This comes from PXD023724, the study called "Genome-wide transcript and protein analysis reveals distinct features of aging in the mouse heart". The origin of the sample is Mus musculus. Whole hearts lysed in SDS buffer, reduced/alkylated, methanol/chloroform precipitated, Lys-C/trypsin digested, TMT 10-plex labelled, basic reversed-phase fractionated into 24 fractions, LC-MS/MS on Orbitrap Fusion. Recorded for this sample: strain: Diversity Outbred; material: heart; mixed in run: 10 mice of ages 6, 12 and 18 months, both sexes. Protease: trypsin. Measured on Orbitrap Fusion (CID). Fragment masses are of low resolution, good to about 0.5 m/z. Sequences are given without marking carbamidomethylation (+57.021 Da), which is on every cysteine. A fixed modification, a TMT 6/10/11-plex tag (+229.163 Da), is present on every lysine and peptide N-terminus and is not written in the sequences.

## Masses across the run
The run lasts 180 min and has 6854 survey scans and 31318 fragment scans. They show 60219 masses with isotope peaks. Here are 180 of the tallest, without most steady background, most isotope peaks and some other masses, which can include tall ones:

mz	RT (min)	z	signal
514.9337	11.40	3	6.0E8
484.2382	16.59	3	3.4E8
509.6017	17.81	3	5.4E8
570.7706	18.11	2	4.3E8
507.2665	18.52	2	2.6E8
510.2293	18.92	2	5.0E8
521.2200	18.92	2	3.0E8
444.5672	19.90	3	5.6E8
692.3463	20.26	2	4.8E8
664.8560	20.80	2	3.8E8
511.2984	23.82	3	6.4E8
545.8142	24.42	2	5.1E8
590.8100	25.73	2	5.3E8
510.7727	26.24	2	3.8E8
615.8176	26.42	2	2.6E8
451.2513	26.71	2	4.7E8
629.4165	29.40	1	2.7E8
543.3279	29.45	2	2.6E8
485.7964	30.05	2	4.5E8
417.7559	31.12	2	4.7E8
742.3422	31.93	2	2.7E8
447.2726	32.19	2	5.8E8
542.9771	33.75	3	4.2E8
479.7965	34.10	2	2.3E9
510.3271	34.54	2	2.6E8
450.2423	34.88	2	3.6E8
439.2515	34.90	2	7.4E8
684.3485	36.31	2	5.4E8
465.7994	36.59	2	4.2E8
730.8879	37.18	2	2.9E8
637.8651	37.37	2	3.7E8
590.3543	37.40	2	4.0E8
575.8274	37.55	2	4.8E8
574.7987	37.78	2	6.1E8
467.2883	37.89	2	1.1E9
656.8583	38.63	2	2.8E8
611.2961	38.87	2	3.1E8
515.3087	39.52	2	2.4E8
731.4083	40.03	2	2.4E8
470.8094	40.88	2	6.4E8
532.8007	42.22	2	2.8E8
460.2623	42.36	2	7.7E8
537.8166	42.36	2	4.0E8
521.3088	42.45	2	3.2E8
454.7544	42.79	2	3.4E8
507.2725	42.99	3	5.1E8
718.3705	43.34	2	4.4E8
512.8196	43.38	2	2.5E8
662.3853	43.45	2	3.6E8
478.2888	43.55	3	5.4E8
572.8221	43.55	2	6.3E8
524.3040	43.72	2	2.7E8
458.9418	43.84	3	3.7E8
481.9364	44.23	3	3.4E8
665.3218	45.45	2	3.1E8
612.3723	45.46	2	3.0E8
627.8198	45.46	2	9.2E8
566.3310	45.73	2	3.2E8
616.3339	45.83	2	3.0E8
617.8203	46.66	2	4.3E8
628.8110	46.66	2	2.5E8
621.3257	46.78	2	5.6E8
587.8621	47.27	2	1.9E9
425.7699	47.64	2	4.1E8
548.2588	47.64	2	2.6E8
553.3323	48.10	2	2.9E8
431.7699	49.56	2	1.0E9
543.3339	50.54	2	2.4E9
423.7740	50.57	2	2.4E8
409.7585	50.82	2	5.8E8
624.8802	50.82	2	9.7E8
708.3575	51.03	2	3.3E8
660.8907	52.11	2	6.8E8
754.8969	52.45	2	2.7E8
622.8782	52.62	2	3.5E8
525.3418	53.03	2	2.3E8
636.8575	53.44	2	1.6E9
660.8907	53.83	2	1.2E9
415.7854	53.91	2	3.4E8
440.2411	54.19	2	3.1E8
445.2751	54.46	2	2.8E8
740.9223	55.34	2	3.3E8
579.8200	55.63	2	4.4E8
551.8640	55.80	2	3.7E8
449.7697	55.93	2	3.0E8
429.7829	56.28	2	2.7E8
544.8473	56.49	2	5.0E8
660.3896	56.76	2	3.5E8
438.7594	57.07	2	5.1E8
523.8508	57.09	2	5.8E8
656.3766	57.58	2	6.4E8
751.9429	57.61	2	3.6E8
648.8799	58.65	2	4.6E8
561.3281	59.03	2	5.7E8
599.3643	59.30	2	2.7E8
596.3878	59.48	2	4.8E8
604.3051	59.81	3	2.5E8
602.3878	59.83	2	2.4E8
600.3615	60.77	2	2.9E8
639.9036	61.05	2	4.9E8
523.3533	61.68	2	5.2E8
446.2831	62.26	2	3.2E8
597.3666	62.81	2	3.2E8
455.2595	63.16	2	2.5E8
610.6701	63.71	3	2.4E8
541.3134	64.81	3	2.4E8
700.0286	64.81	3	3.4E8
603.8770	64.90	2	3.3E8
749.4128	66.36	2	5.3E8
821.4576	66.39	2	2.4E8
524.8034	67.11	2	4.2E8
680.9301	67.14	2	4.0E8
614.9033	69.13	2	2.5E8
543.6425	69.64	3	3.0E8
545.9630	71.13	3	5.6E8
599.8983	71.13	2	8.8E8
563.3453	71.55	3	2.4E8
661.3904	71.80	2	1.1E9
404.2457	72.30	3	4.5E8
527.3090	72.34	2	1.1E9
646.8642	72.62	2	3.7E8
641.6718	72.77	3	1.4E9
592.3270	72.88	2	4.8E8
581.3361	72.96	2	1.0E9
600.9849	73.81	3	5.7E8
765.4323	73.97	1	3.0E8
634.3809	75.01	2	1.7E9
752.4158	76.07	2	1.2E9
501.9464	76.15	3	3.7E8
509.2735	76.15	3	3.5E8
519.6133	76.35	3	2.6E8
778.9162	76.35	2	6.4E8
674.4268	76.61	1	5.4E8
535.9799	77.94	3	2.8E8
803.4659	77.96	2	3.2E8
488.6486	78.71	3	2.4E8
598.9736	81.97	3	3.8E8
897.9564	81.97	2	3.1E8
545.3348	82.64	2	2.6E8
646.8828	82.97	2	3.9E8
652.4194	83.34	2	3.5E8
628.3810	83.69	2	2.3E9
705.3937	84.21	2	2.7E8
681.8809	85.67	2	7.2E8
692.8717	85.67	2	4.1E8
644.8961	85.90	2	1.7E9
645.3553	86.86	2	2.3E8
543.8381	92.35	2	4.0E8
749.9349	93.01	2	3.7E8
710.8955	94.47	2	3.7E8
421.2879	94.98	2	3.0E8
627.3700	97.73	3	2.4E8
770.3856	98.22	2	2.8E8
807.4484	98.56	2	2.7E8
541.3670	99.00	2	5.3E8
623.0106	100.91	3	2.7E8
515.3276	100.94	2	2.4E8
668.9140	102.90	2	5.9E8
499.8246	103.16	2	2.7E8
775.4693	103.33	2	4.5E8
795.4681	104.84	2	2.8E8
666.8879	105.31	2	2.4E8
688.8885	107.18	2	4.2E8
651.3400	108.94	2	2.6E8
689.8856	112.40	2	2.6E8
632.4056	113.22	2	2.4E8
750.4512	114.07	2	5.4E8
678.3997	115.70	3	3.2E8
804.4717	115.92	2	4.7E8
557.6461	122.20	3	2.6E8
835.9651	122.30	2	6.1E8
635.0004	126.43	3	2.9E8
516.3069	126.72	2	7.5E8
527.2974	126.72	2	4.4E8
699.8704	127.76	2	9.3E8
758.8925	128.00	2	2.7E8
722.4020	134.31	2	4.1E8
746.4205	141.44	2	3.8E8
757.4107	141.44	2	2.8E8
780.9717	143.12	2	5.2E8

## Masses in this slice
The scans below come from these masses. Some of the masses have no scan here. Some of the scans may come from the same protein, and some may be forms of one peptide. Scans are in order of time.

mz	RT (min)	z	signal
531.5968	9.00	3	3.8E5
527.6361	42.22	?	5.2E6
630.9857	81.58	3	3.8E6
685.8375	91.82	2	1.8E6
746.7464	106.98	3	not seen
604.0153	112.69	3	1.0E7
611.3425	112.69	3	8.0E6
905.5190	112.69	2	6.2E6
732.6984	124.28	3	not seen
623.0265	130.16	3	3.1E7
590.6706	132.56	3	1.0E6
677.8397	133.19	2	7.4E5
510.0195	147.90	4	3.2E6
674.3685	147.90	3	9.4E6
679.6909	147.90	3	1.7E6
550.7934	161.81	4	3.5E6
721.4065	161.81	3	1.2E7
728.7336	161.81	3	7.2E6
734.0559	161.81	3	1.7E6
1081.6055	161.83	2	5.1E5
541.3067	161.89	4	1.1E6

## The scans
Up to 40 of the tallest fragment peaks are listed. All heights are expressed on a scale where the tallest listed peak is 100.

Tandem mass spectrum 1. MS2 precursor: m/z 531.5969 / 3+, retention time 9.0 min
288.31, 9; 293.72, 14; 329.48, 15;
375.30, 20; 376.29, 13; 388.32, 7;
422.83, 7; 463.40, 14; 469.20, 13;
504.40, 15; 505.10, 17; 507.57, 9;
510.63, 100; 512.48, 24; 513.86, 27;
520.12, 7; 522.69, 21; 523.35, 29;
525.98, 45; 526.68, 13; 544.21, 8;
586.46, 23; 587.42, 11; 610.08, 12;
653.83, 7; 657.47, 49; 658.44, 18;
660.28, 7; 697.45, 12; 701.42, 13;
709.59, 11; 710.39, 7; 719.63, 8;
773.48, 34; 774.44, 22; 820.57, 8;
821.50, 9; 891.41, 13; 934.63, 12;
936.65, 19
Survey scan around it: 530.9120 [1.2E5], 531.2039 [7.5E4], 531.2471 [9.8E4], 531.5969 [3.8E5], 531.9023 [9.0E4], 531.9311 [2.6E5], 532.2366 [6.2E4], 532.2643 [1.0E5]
Annotated peaks: y2 = 288.31 | y3 = 375.30 | y4 = 512.48 | y6 = 773.48 | y7 = 936.65 | y7 2+ = 469.20 | y8 2+ = 504.40 | b3 = 586.46 | b4 = 657.47 | b5 = 820.57 | b6 = 934.63 | b8 2+ = 610.08 | p-H2O 3+ = 525.98 | b3 13C = 587.42 | b4 13C = 658.44 | y6 13C = 774.44
Putative peptide: QNNAYNM[Oxidation]HSIR
Match confidence: 99%
Protein: Serine/threonine-protein phosphatase 2A 56 kDa regulatory subunit alpha isoform (Ppp2r5a, Q6PD03)

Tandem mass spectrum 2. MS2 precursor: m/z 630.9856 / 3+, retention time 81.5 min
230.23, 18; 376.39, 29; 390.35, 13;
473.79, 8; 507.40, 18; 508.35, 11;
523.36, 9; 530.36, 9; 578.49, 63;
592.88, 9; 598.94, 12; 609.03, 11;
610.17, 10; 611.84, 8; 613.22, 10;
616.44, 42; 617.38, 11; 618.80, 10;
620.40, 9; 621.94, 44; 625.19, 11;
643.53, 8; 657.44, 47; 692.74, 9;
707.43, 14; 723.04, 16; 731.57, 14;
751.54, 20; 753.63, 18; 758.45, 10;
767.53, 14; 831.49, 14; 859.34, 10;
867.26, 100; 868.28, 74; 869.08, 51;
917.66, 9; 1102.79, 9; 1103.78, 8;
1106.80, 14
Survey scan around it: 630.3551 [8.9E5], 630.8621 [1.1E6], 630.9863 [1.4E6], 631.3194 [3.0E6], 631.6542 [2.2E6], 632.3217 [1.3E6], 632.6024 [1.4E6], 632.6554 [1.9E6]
Annotated peaks: none
Putative peptide: none found

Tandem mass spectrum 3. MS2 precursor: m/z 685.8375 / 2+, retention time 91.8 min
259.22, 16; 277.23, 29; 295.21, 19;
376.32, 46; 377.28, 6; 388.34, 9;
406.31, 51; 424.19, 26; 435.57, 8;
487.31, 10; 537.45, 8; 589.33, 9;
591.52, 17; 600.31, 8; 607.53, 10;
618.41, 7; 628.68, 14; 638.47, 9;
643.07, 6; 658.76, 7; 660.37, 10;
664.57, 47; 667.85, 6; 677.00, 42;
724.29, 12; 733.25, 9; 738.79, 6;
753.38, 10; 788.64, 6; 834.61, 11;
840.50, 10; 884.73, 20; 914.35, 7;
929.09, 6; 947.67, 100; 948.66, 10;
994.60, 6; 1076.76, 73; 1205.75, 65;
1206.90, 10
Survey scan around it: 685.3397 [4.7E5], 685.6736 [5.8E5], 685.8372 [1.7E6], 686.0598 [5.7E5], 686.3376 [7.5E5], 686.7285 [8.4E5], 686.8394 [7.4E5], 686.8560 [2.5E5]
Annotated peaks: y2 = 295.21 | y3 = 424.19 | y4 = 537.45 | y5 = 638.47 | y6 = 753.38 | y8 = 994.60 | b3 = 618.41 | b5 = 834.61 | b6 = 947.67 | b7 = 1076.76 | b8 = 1205.75 | y2-H2O = 277.23 | p-H2O 2+ = 677.00 | b6 13C = 948.66 | b8 13C = 1206.90
Putative peptide: FLQDTIEEM[Oxidation]
Match confidence: 99%
Protein: Mitochondrial proton/calcium exchanger protein (Letm1, Q9Z2I0)

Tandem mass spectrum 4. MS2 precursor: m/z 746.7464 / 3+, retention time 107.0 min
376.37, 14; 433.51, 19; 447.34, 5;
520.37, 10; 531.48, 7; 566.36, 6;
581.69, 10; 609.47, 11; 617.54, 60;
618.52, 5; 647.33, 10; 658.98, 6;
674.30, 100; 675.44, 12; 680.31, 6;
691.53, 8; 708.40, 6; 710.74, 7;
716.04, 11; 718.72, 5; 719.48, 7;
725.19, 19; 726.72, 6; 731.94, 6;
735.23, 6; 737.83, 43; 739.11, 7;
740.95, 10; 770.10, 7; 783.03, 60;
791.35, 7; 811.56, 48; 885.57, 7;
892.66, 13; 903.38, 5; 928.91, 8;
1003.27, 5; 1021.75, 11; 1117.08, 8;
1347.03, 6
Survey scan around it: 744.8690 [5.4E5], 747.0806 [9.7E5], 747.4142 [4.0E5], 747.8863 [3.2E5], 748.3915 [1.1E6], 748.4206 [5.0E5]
Annotated peaks: y1 = 376.37 | y2 = 433.51 | y3 = 520.37 | y4 = 617.54 | y7 = 892.66 | y8 = 1021.75 | b8 2+ = 609.47 | b9 = 1347.03 | b11 2+ = 783.03 | b12 2+ = 811.56 | b9 2+ or y5 = 674.30 | p-H2O 3+ = 740.95 | y4 13C = 618.52
Putative peptide: RELFSNLQEFAGPSGK
Match confidence: 99%
Protein: UbiE1 (Tmt1a, Q1XG79)

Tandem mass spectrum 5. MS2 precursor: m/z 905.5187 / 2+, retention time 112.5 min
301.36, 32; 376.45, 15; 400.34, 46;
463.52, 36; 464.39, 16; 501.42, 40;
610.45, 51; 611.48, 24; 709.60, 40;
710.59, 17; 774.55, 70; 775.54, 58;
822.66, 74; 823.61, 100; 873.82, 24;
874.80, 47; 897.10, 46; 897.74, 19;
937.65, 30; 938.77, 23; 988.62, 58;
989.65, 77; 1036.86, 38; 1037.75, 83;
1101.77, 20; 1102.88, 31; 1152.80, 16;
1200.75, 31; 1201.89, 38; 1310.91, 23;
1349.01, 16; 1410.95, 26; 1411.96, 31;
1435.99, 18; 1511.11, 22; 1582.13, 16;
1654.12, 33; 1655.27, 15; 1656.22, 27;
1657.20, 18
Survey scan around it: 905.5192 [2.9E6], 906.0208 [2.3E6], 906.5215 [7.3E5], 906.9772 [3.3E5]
Annotated peaks: y1 = 376.45 | y2 = 463.52 | y3 = 610.45 | y4 = 709.60 | y5 = 822.66 | y6 = 937.65 | y7 = 1036.86 | y11 = 1410.95 | b1 = 301.36 | b2 = 400.34 | b3 = 501.42 | b6 = 774.55 | b8 = 988.62 | b9 = 1101.77 | b10 = 1200.75 | y3 13C = 611.48 | y4 13C = 710.59
Putative peptide: AVTGTDVDIVFSK
Match confidence: 99%
Protein: Tubulin polymerization-promoting protein family member 3 (Tppp3, Q9CRB6)

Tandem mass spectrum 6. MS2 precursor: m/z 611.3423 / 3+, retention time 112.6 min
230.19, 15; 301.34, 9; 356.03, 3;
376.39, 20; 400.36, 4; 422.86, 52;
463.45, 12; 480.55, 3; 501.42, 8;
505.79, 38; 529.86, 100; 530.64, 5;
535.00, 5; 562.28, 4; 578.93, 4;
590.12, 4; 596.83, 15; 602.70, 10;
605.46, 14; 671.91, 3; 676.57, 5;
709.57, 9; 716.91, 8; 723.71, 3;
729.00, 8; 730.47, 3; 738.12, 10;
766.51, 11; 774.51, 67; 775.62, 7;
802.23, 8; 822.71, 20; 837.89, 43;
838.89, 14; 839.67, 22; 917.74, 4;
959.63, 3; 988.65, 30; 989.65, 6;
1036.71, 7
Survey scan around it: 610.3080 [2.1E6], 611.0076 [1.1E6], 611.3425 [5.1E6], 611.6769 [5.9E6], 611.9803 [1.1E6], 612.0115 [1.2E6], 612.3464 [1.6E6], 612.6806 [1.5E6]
Against scan 5, this peptide measures about 21.98 Da heavier. Recurring here: scan 5's b1, b2, b3, b6, y1, y2, y4 and y5. Moved by the same mass: that scan's y6 to 959.63.
Annotated peaks: y1 = 376.39 | y2 = 463.45 | y4 = 709.57 | y5 = 822.71 | y6 = 959.63 | y6 2+ = 480.55 | y7 2+ = 529.86 | y11 2+ = 716.91 | y12 2+ = 766.51 | b1 = 301.34 | b2 = 400.36 | b3 = 501.42 | b6 = 774.51 | b8 2+ = 505.79 | b12 2+ = 729.00 | b11-H2O 2+ = 676.57 | p-H2O 3+ = 605.46 | b6 13C = 775.62
Putative peptide: AVTGTDVDIVFSK + a sodium ion in place of a proton (+21.982 Da) (site open)
Match confidence: 90%
Protein: Tubulin polymerization-promoting protein family member 3 (Tppp3, Q9CRB6)

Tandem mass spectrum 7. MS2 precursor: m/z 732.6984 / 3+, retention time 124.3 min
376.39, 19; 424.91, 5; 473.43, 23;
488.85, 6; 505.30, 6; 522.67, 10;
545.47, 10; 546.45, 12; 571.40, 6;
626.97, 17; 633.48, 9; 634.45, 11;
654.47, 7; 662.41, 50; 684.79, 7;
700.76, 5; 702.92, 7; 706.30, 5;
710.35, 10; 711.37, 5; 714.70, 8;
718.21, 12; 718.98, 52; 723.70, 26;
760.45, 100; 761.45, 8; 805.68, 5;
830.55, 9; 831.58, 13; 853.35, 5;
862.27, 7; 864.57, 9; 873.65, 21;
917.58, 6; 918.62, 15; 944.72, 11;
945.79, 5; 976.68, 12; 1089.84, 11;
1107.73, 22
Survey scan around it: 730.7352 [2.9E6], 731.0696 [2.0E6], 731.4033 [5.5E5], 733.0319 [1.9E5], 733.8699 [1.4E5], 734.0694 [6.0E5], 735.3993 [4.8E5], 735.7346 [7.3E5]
Annotated peaks: y6 = 760.45 | y7 = 873.65 | y8 = 944.72 | y9 = 1107.73 | b5 2+ = 424.91 | b6 = 976.68 | b7 = 1089.84 | b8 2+ = 626.97 | b9 2+ = 662.41 | b10 2+ = 718.98 | b5-H2O = 830.55 | b5-NH3 = 831.58 | y9-H2O 2+ or b7 2+ = 545.47 | y6 13C = 761.45 | y8 13C = 945.79
Putative peptide: VEM[Oxidation]ENQIYAIPEDIMR
Match confidence: 90%
Protein: Hexokinase-2 (Hk2, O08528)

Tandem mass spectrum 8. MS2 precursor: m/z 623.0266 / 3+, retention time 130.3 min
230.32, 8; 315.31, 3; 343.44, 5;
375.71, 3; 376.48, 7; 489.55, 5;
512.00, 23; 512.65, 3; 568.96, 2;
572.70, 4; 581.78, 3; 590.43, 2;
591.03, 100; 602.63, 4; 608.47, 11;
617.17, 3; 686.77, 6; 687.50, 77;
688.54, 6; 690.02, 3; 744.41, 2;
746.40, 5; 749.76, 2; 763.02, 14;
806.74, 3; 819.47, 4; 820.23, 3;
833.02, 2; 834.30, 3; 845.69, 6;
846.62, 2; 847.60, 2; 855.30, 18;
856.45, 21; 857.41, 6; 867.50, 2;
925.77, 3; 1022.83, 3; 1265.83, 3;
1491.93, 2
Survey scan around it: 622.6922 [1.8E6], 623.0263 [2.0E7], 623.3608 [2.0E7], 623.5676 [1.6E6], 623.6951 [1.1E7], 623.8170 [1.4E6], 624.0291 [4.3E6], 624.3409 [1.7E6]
Annotated peaks: none
Putative peptide: unknown

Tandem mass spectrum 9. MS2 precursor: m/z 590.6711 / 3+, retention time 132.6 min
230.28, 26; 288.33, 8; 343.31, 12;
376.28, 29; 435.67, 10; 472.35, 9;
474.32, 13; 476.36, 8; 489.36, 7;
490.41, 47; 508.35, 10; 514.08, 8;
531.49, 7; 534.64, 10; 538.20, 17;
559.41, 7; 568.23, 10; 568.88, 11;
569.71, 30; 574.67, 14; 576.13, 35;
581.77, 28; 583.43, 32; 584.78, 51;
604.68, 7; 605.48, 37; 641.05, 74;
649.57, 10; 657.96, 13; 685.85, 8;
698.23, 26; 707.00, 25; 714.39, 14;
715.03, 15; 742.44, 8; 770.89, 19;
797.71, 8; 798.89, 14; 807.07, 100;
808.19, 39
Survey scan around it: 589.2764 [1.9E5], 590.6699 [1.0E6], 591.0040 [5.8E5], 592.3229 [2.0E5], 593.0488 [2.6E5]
Annotated peaks: y1 = 376.28 | y2 = 490.41 | y3 = 605.48 | y4 = 742.44 | y10 2+ = 657.96 | y11 2+ = 714.39 | b1 = 343.31 | b9 2+ = 583.43 | b10 2+ = 641.05 | b11 2+ = 698.23 | y2-H2O = 472.35 | b9-H2O 2+ = 574.67 | p-H2O 3+ = 584.78
Putative peptide: LISLTSALDDNK and a sodium ion in place of a proton (+21.982 Da), position not fixed by the fragments
Match confidence: 90%
Protein: Mitochondrial proton/calcium exchanger protein (Letm1, Q9Z2I0)

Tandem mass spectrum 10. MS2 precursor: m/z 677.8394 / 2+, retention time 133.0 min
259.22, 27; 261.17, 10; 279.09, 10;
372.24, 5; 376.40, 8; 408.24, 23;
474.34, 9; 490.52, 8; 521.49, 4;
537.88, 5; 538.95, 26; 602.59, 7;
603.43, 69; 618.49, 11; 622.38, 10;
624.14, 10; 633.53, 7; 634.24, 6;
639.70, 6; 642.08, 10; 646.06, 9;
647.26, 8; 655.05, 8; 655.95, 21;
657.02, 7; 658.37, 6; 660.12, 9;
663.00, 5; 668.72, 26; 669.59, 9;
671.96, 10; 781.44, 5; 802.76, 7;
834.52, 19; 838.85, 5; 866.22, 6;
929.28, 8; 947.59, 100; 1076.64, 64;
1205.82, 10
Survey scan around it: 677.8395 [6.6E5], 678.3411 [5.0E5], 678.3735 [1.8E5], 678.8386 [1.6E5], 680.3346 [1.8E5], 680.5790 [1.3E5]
Against scan 3, this peptide measures about 16.00 Da lighter. Recurring here: that scan's b3, b5, b6, b7 and b8. Shifted by that mass: scan 3's y2 to 279.09, y3 to 408.24, y4 to 521.49, y5 to 622.38.
Annotated peaks: y2 = 279.09 | y3 = 408.24 | y4 = 521.49 | y5 = 622.38 | b2 = 490.52 | b3 = 618.49 | b5 = 834.52 | b6 = 947.59 | b7 = 1076.64 | b8 = 1205.82 | y2-H2O = 261.17 | p-H2O 2+ = 668.72
Putative peptide: FLQDTIEEM
Match confidence: 99%
Protein: Mitochondrial proton/calcium exchanger protein (Letm1, Q9Z2I0)

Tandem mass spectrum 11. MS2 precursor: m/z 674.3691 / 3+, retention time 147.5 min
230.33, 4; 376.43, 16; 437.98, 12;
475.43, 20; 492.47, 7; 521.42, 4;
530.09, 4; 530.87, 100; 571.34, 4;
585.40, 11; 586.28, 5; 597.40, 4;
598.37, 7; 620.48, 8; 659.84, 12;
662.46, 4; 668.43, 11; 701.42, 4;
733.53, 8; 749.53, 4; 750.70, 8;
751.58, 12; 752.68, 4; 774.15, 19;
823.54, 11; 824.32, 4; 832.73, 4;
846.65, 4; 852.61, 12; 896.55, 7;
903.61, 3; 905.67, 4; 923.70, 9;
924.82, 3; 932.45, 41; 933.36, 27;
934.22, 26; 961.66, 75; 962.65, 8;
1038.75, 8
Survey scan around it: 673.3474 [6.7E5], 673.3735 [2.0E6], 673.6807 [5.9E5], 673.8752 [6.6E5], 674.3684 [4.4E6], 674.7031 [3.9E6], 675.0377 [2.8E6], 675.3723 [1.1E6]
Annotated peaks: y2 = 475.43 | y4 = 751.58 | y5 = 852.61 | y7 2+ = 530.87 | y10 2+ = 701.42 | b3 = 521.42 | b4 = 620.48 | b6 = 846.65 | b7 = 961.66 | b9 2+ = 585.40 | b12 2+ = 774.15 | b13 2+ = 823.54 | y1 or y4 2+ = 376.43 | p-H2O 3+ = 668.43 | y4 13C = 752.68 | b7 13C = 962.65
Putative peptide: GSFVLLDGETFEVK and a sodium ion in place of a proton (+21.982 Da), position not fixed by the fragments
Match confidence: 90%
Protein: Methanethiol oxidase (Selenbp1, P17563) (or a close relative)

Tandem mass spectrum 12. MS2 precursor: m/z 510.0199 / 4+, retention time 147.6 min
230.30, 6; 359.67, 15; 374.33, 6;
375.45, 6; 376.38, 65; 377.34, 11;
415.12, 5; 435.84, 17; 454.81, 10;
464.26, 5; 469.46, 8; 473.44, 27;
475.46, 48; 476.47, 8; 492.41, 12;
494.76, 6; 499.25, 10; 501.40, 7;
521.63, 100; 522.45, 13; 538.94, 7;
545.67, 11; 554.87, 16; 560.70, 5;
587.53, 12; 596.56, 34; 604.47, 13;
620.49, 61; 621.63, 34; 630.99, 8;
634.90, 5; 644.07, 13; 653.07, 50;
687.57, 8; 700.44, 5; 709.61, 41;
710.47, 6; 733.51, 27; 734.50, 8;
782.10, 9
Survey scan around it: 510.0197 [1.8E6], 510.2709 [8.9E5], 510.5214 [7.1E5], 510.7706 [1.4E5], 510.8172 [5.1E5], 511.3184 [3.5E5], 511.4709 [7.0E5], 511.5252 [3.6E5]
Relative to scan 11, this peptide measures about 15.97 Da heavier. Recurring here: that scan's b4 and y2. Shifted by that mass, divided by the ion's charge: scan 11's b12 2+ to 782.10, y7 2+ to 538.94, y10 2+ to 709.61.
Annotated peaks: y1 = 376.38 | y2 = 475.46 | y3 = 604.47 | y7 2+ = 538.94 | y8 2+ = 596.56 | y9 2+ = 653.07 | y10 2+ = 709.61 | b2 = 374.33 | b4 = 620.49 | b5 = 733.51 | b12 2+ = 782.10 | y10-H2O 2+ = 700.44 | b10-H2O 2+ = 634.90 | y8-H2O 2+ or y3-NH3 = 587.53 | b10 2+ or y9-H2O 2+ = 644.07 | y1 13C = 377.34 | y2 13C = 476.47
Putative peptide: GSFVLLDGETFEVK plus a calcium ion in place of two protons (+37.947 Da), site not determined
Match confidence: 90%
Protein: Methanethiol oxidase (Selenbp1, P17563) (or a close relative)

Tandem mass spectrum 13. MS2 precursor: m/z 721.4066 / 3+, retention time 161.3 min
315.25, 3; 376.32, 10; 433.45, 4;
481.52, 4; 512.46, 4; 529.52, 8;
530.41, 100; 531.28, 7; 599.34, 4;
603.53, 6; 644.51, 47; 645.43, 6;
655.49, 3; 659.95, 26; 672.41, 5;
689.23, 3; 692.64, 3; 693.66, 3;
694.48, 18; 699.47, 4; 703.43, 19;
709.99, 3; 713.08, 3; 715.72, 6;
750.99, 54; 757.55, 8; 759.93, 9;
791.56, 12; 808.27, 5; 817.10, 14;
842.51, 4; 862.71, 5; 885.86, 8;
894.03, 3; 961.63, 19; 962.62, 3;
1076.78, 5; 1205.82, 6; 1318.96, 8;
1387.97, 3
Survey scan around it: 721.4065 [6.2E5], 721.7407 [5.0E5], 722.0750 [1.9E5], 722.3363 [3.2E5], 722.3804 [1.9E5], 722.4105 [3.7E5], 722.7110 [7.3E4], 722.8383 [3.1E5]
Annotated peaks: y1 = 376.32 | y2 = 433.45 | y3 = 530.41 | y4 = 644.51 | y5 = 757.55 | b5 = 791.56 | b6 = 862.71 | b7 = 961.63 | b8 = 1076.78 | b9 = 1205.82 | b9 2+ = 603.53 | b10 = 1318.96 | b10 2+ = 659.95 | b11 2+ = 703.43 | b12 2+ = 759.93 | b13 2+ = 817.10 | b15 2+ = 894.03 | y3-H2O = 512.46 | b11-H2O 2+ = 694.48 | b12-H2O 2+ = 750.99 | b13-H2O 2+ = 808.27 | p-H2O 3+ = 715.72 | y3 13C = 531.28 | y4 13C = 645.43 | b7 13C = 962.62
Putative peptide: TVFDVAVDELSLNPGK
Match confidence: 99%
Protein: Hexokinase-2 (Hk2, O08528)

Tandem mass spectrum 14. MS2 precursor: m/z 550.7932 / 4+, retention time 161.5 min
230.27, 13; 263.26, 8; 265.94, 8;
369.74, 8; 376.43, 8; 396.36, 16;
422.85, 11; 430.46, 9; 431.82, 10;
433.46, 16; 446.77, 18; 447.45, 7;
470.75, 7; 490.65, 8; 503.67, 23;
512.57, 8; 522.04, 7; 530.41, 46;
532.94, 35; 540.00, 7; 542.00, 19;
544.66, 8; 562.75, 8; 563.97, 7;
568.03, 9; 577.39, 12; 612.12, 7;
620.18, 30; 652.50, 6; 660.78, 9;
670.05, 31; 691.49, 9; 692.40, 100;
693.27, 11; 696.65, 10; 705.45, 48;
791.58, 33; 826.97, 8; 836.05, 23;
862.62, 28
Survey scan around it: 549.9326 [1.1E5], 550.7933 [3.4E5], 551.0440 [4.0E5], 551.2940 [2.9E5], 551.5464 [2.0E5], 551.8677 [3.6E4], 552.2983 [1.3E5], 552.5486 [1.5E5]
Against scan 13, this peptide measures about 37.95 Da heavier. Shared peaks include scan 13's b5, b6, y1, y2 and y3. Shifted by that mass, divided by the ion's charge: that scan's b13 2+ to 836.05.
Annotated peaks: y1 = 376.43 | y2 = 433.46 | y3 = 530.41 | y3 2+ = 265.94 | y8 2+ = 562.75 | y10 2+ = 670.05 | y11 2+ = 705.45 | b2 = 430.46 | b3 = 577.39 | b4 = 692.40 | b5 = 791.58 | b6 = 862.62 | b13 2+ = 836.05 | y11-H2O 2+ = 696.65 | b13-H2O 2+ = 826.97 | b4 13C = 693.27
Putative peptide: TVFDVAVDELSLNPGK plus a calcium ion in place of two protons (+37.947 Da), site not determined
Match confidence: 90%
Protein: Hexokinase-2 (Hk2, O08528)

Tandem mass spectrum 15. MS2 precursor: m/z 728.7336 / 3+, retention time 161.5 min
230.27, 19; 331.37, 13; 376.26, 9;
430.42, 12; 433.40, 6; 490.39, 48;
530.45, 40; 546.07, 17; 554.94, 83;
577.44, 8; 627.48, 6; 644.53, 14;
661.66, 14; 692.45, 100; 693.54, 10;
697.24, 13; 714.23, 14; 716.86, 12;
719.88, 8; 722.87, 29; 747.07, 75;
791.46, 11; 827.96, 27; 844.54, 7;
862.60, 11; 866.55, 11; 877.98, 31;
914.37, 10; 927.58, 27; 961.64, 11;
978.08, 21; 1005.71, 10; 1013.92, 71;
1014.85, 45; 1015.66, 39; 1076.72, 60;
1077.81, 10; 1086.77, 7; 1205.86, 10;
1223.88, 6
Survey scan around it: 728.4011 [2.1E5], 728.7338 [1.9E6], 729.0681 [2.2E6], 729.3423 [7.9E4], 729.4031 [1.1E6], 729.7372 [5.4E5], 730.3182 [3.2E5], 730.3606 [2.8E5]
Annotated peaks: none
Putative peptide: no reliable match

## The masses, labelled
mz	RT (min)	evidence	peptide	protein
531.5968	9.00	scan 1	QNNAYNM[Oxidation]HSIR	Ppp2r5a
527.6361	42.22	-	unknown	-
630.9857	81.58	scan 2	unknown	-
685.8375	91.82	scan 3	FLQDTIEEM[Oxidation]	Letm1
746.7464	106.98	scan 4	RELFSNLQEFAGPSGK	Tmt1a
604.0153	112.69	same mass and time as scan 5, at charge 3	AVTGTDVDIVFSK	Tppp3
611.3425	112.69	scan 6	AVTGTDVDIVFSK with a sodium ion in place of a proton (+21.982 Da) (unlocalised)	Tppp3
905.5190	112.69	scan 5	AVTGTDVDIVFSK	Tppp3
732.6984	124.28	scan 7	VEM[Oxidation]ENQIYAIPEDIMR	Hk2
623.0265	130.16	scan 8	unknown	-
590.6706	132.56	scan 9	LISLTSALDDNK with a sodium ion in place of a proton (+21.982 Da); the site is not settled	Letm1
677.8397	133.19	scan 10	FLQDTIEEM	Letm1
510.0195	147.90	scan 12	GSFVLLDGETFEVK plus a calcium ion in place of two protons (+37.947 Da), site not determined	Selenbp1 (or a close relative)
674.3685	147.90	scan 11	GSFVLLDGETFEVK with a sodium ion in place of a proton (+21.982 Da); the site is not settled	Selenbp1 (or a close relative)
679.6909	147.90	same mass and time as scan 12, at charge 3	GSFVLLDGETFEVK with a calcium ion in place of two protons (+37.947 Da) (unlocalised)	Selenbp1 (or a close relative)
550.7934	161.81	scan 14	TVFDVAVDELSLNPGK + a calcium ion in place of two protons (+37.947 Da) (site open)	Hk2
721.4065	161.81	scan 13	TVFDVAVDELSLNPGK	Hk2
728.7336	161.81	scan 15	unknown	-
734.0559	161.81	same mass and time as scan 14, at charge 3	TVFDVAVDELSLNPGK with a calcium ion in place of two protons (+37.947 Da); the site is not settled	Hk2
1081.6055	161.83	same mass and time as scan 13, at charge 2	TVFDVAVDELSLNPGK	Hk2
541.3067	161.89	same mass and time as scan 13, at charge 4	TVFDVAVDELSLNPGK	Hk2

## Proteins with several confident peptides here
- Scans 3, 9 and 10: 2 peptides of Mitochondrial proton/calcium exchanger protein (Letm1, Q9Z2I0). These scans cover residues 262-270 and 667-678 of its 738 residues.
- Scans 7, 13 and 14: 2 peptides of Hexokinase-2 (Hk2, O08528). These scans cover residues 105-120 and 723-738 of its 917 residues.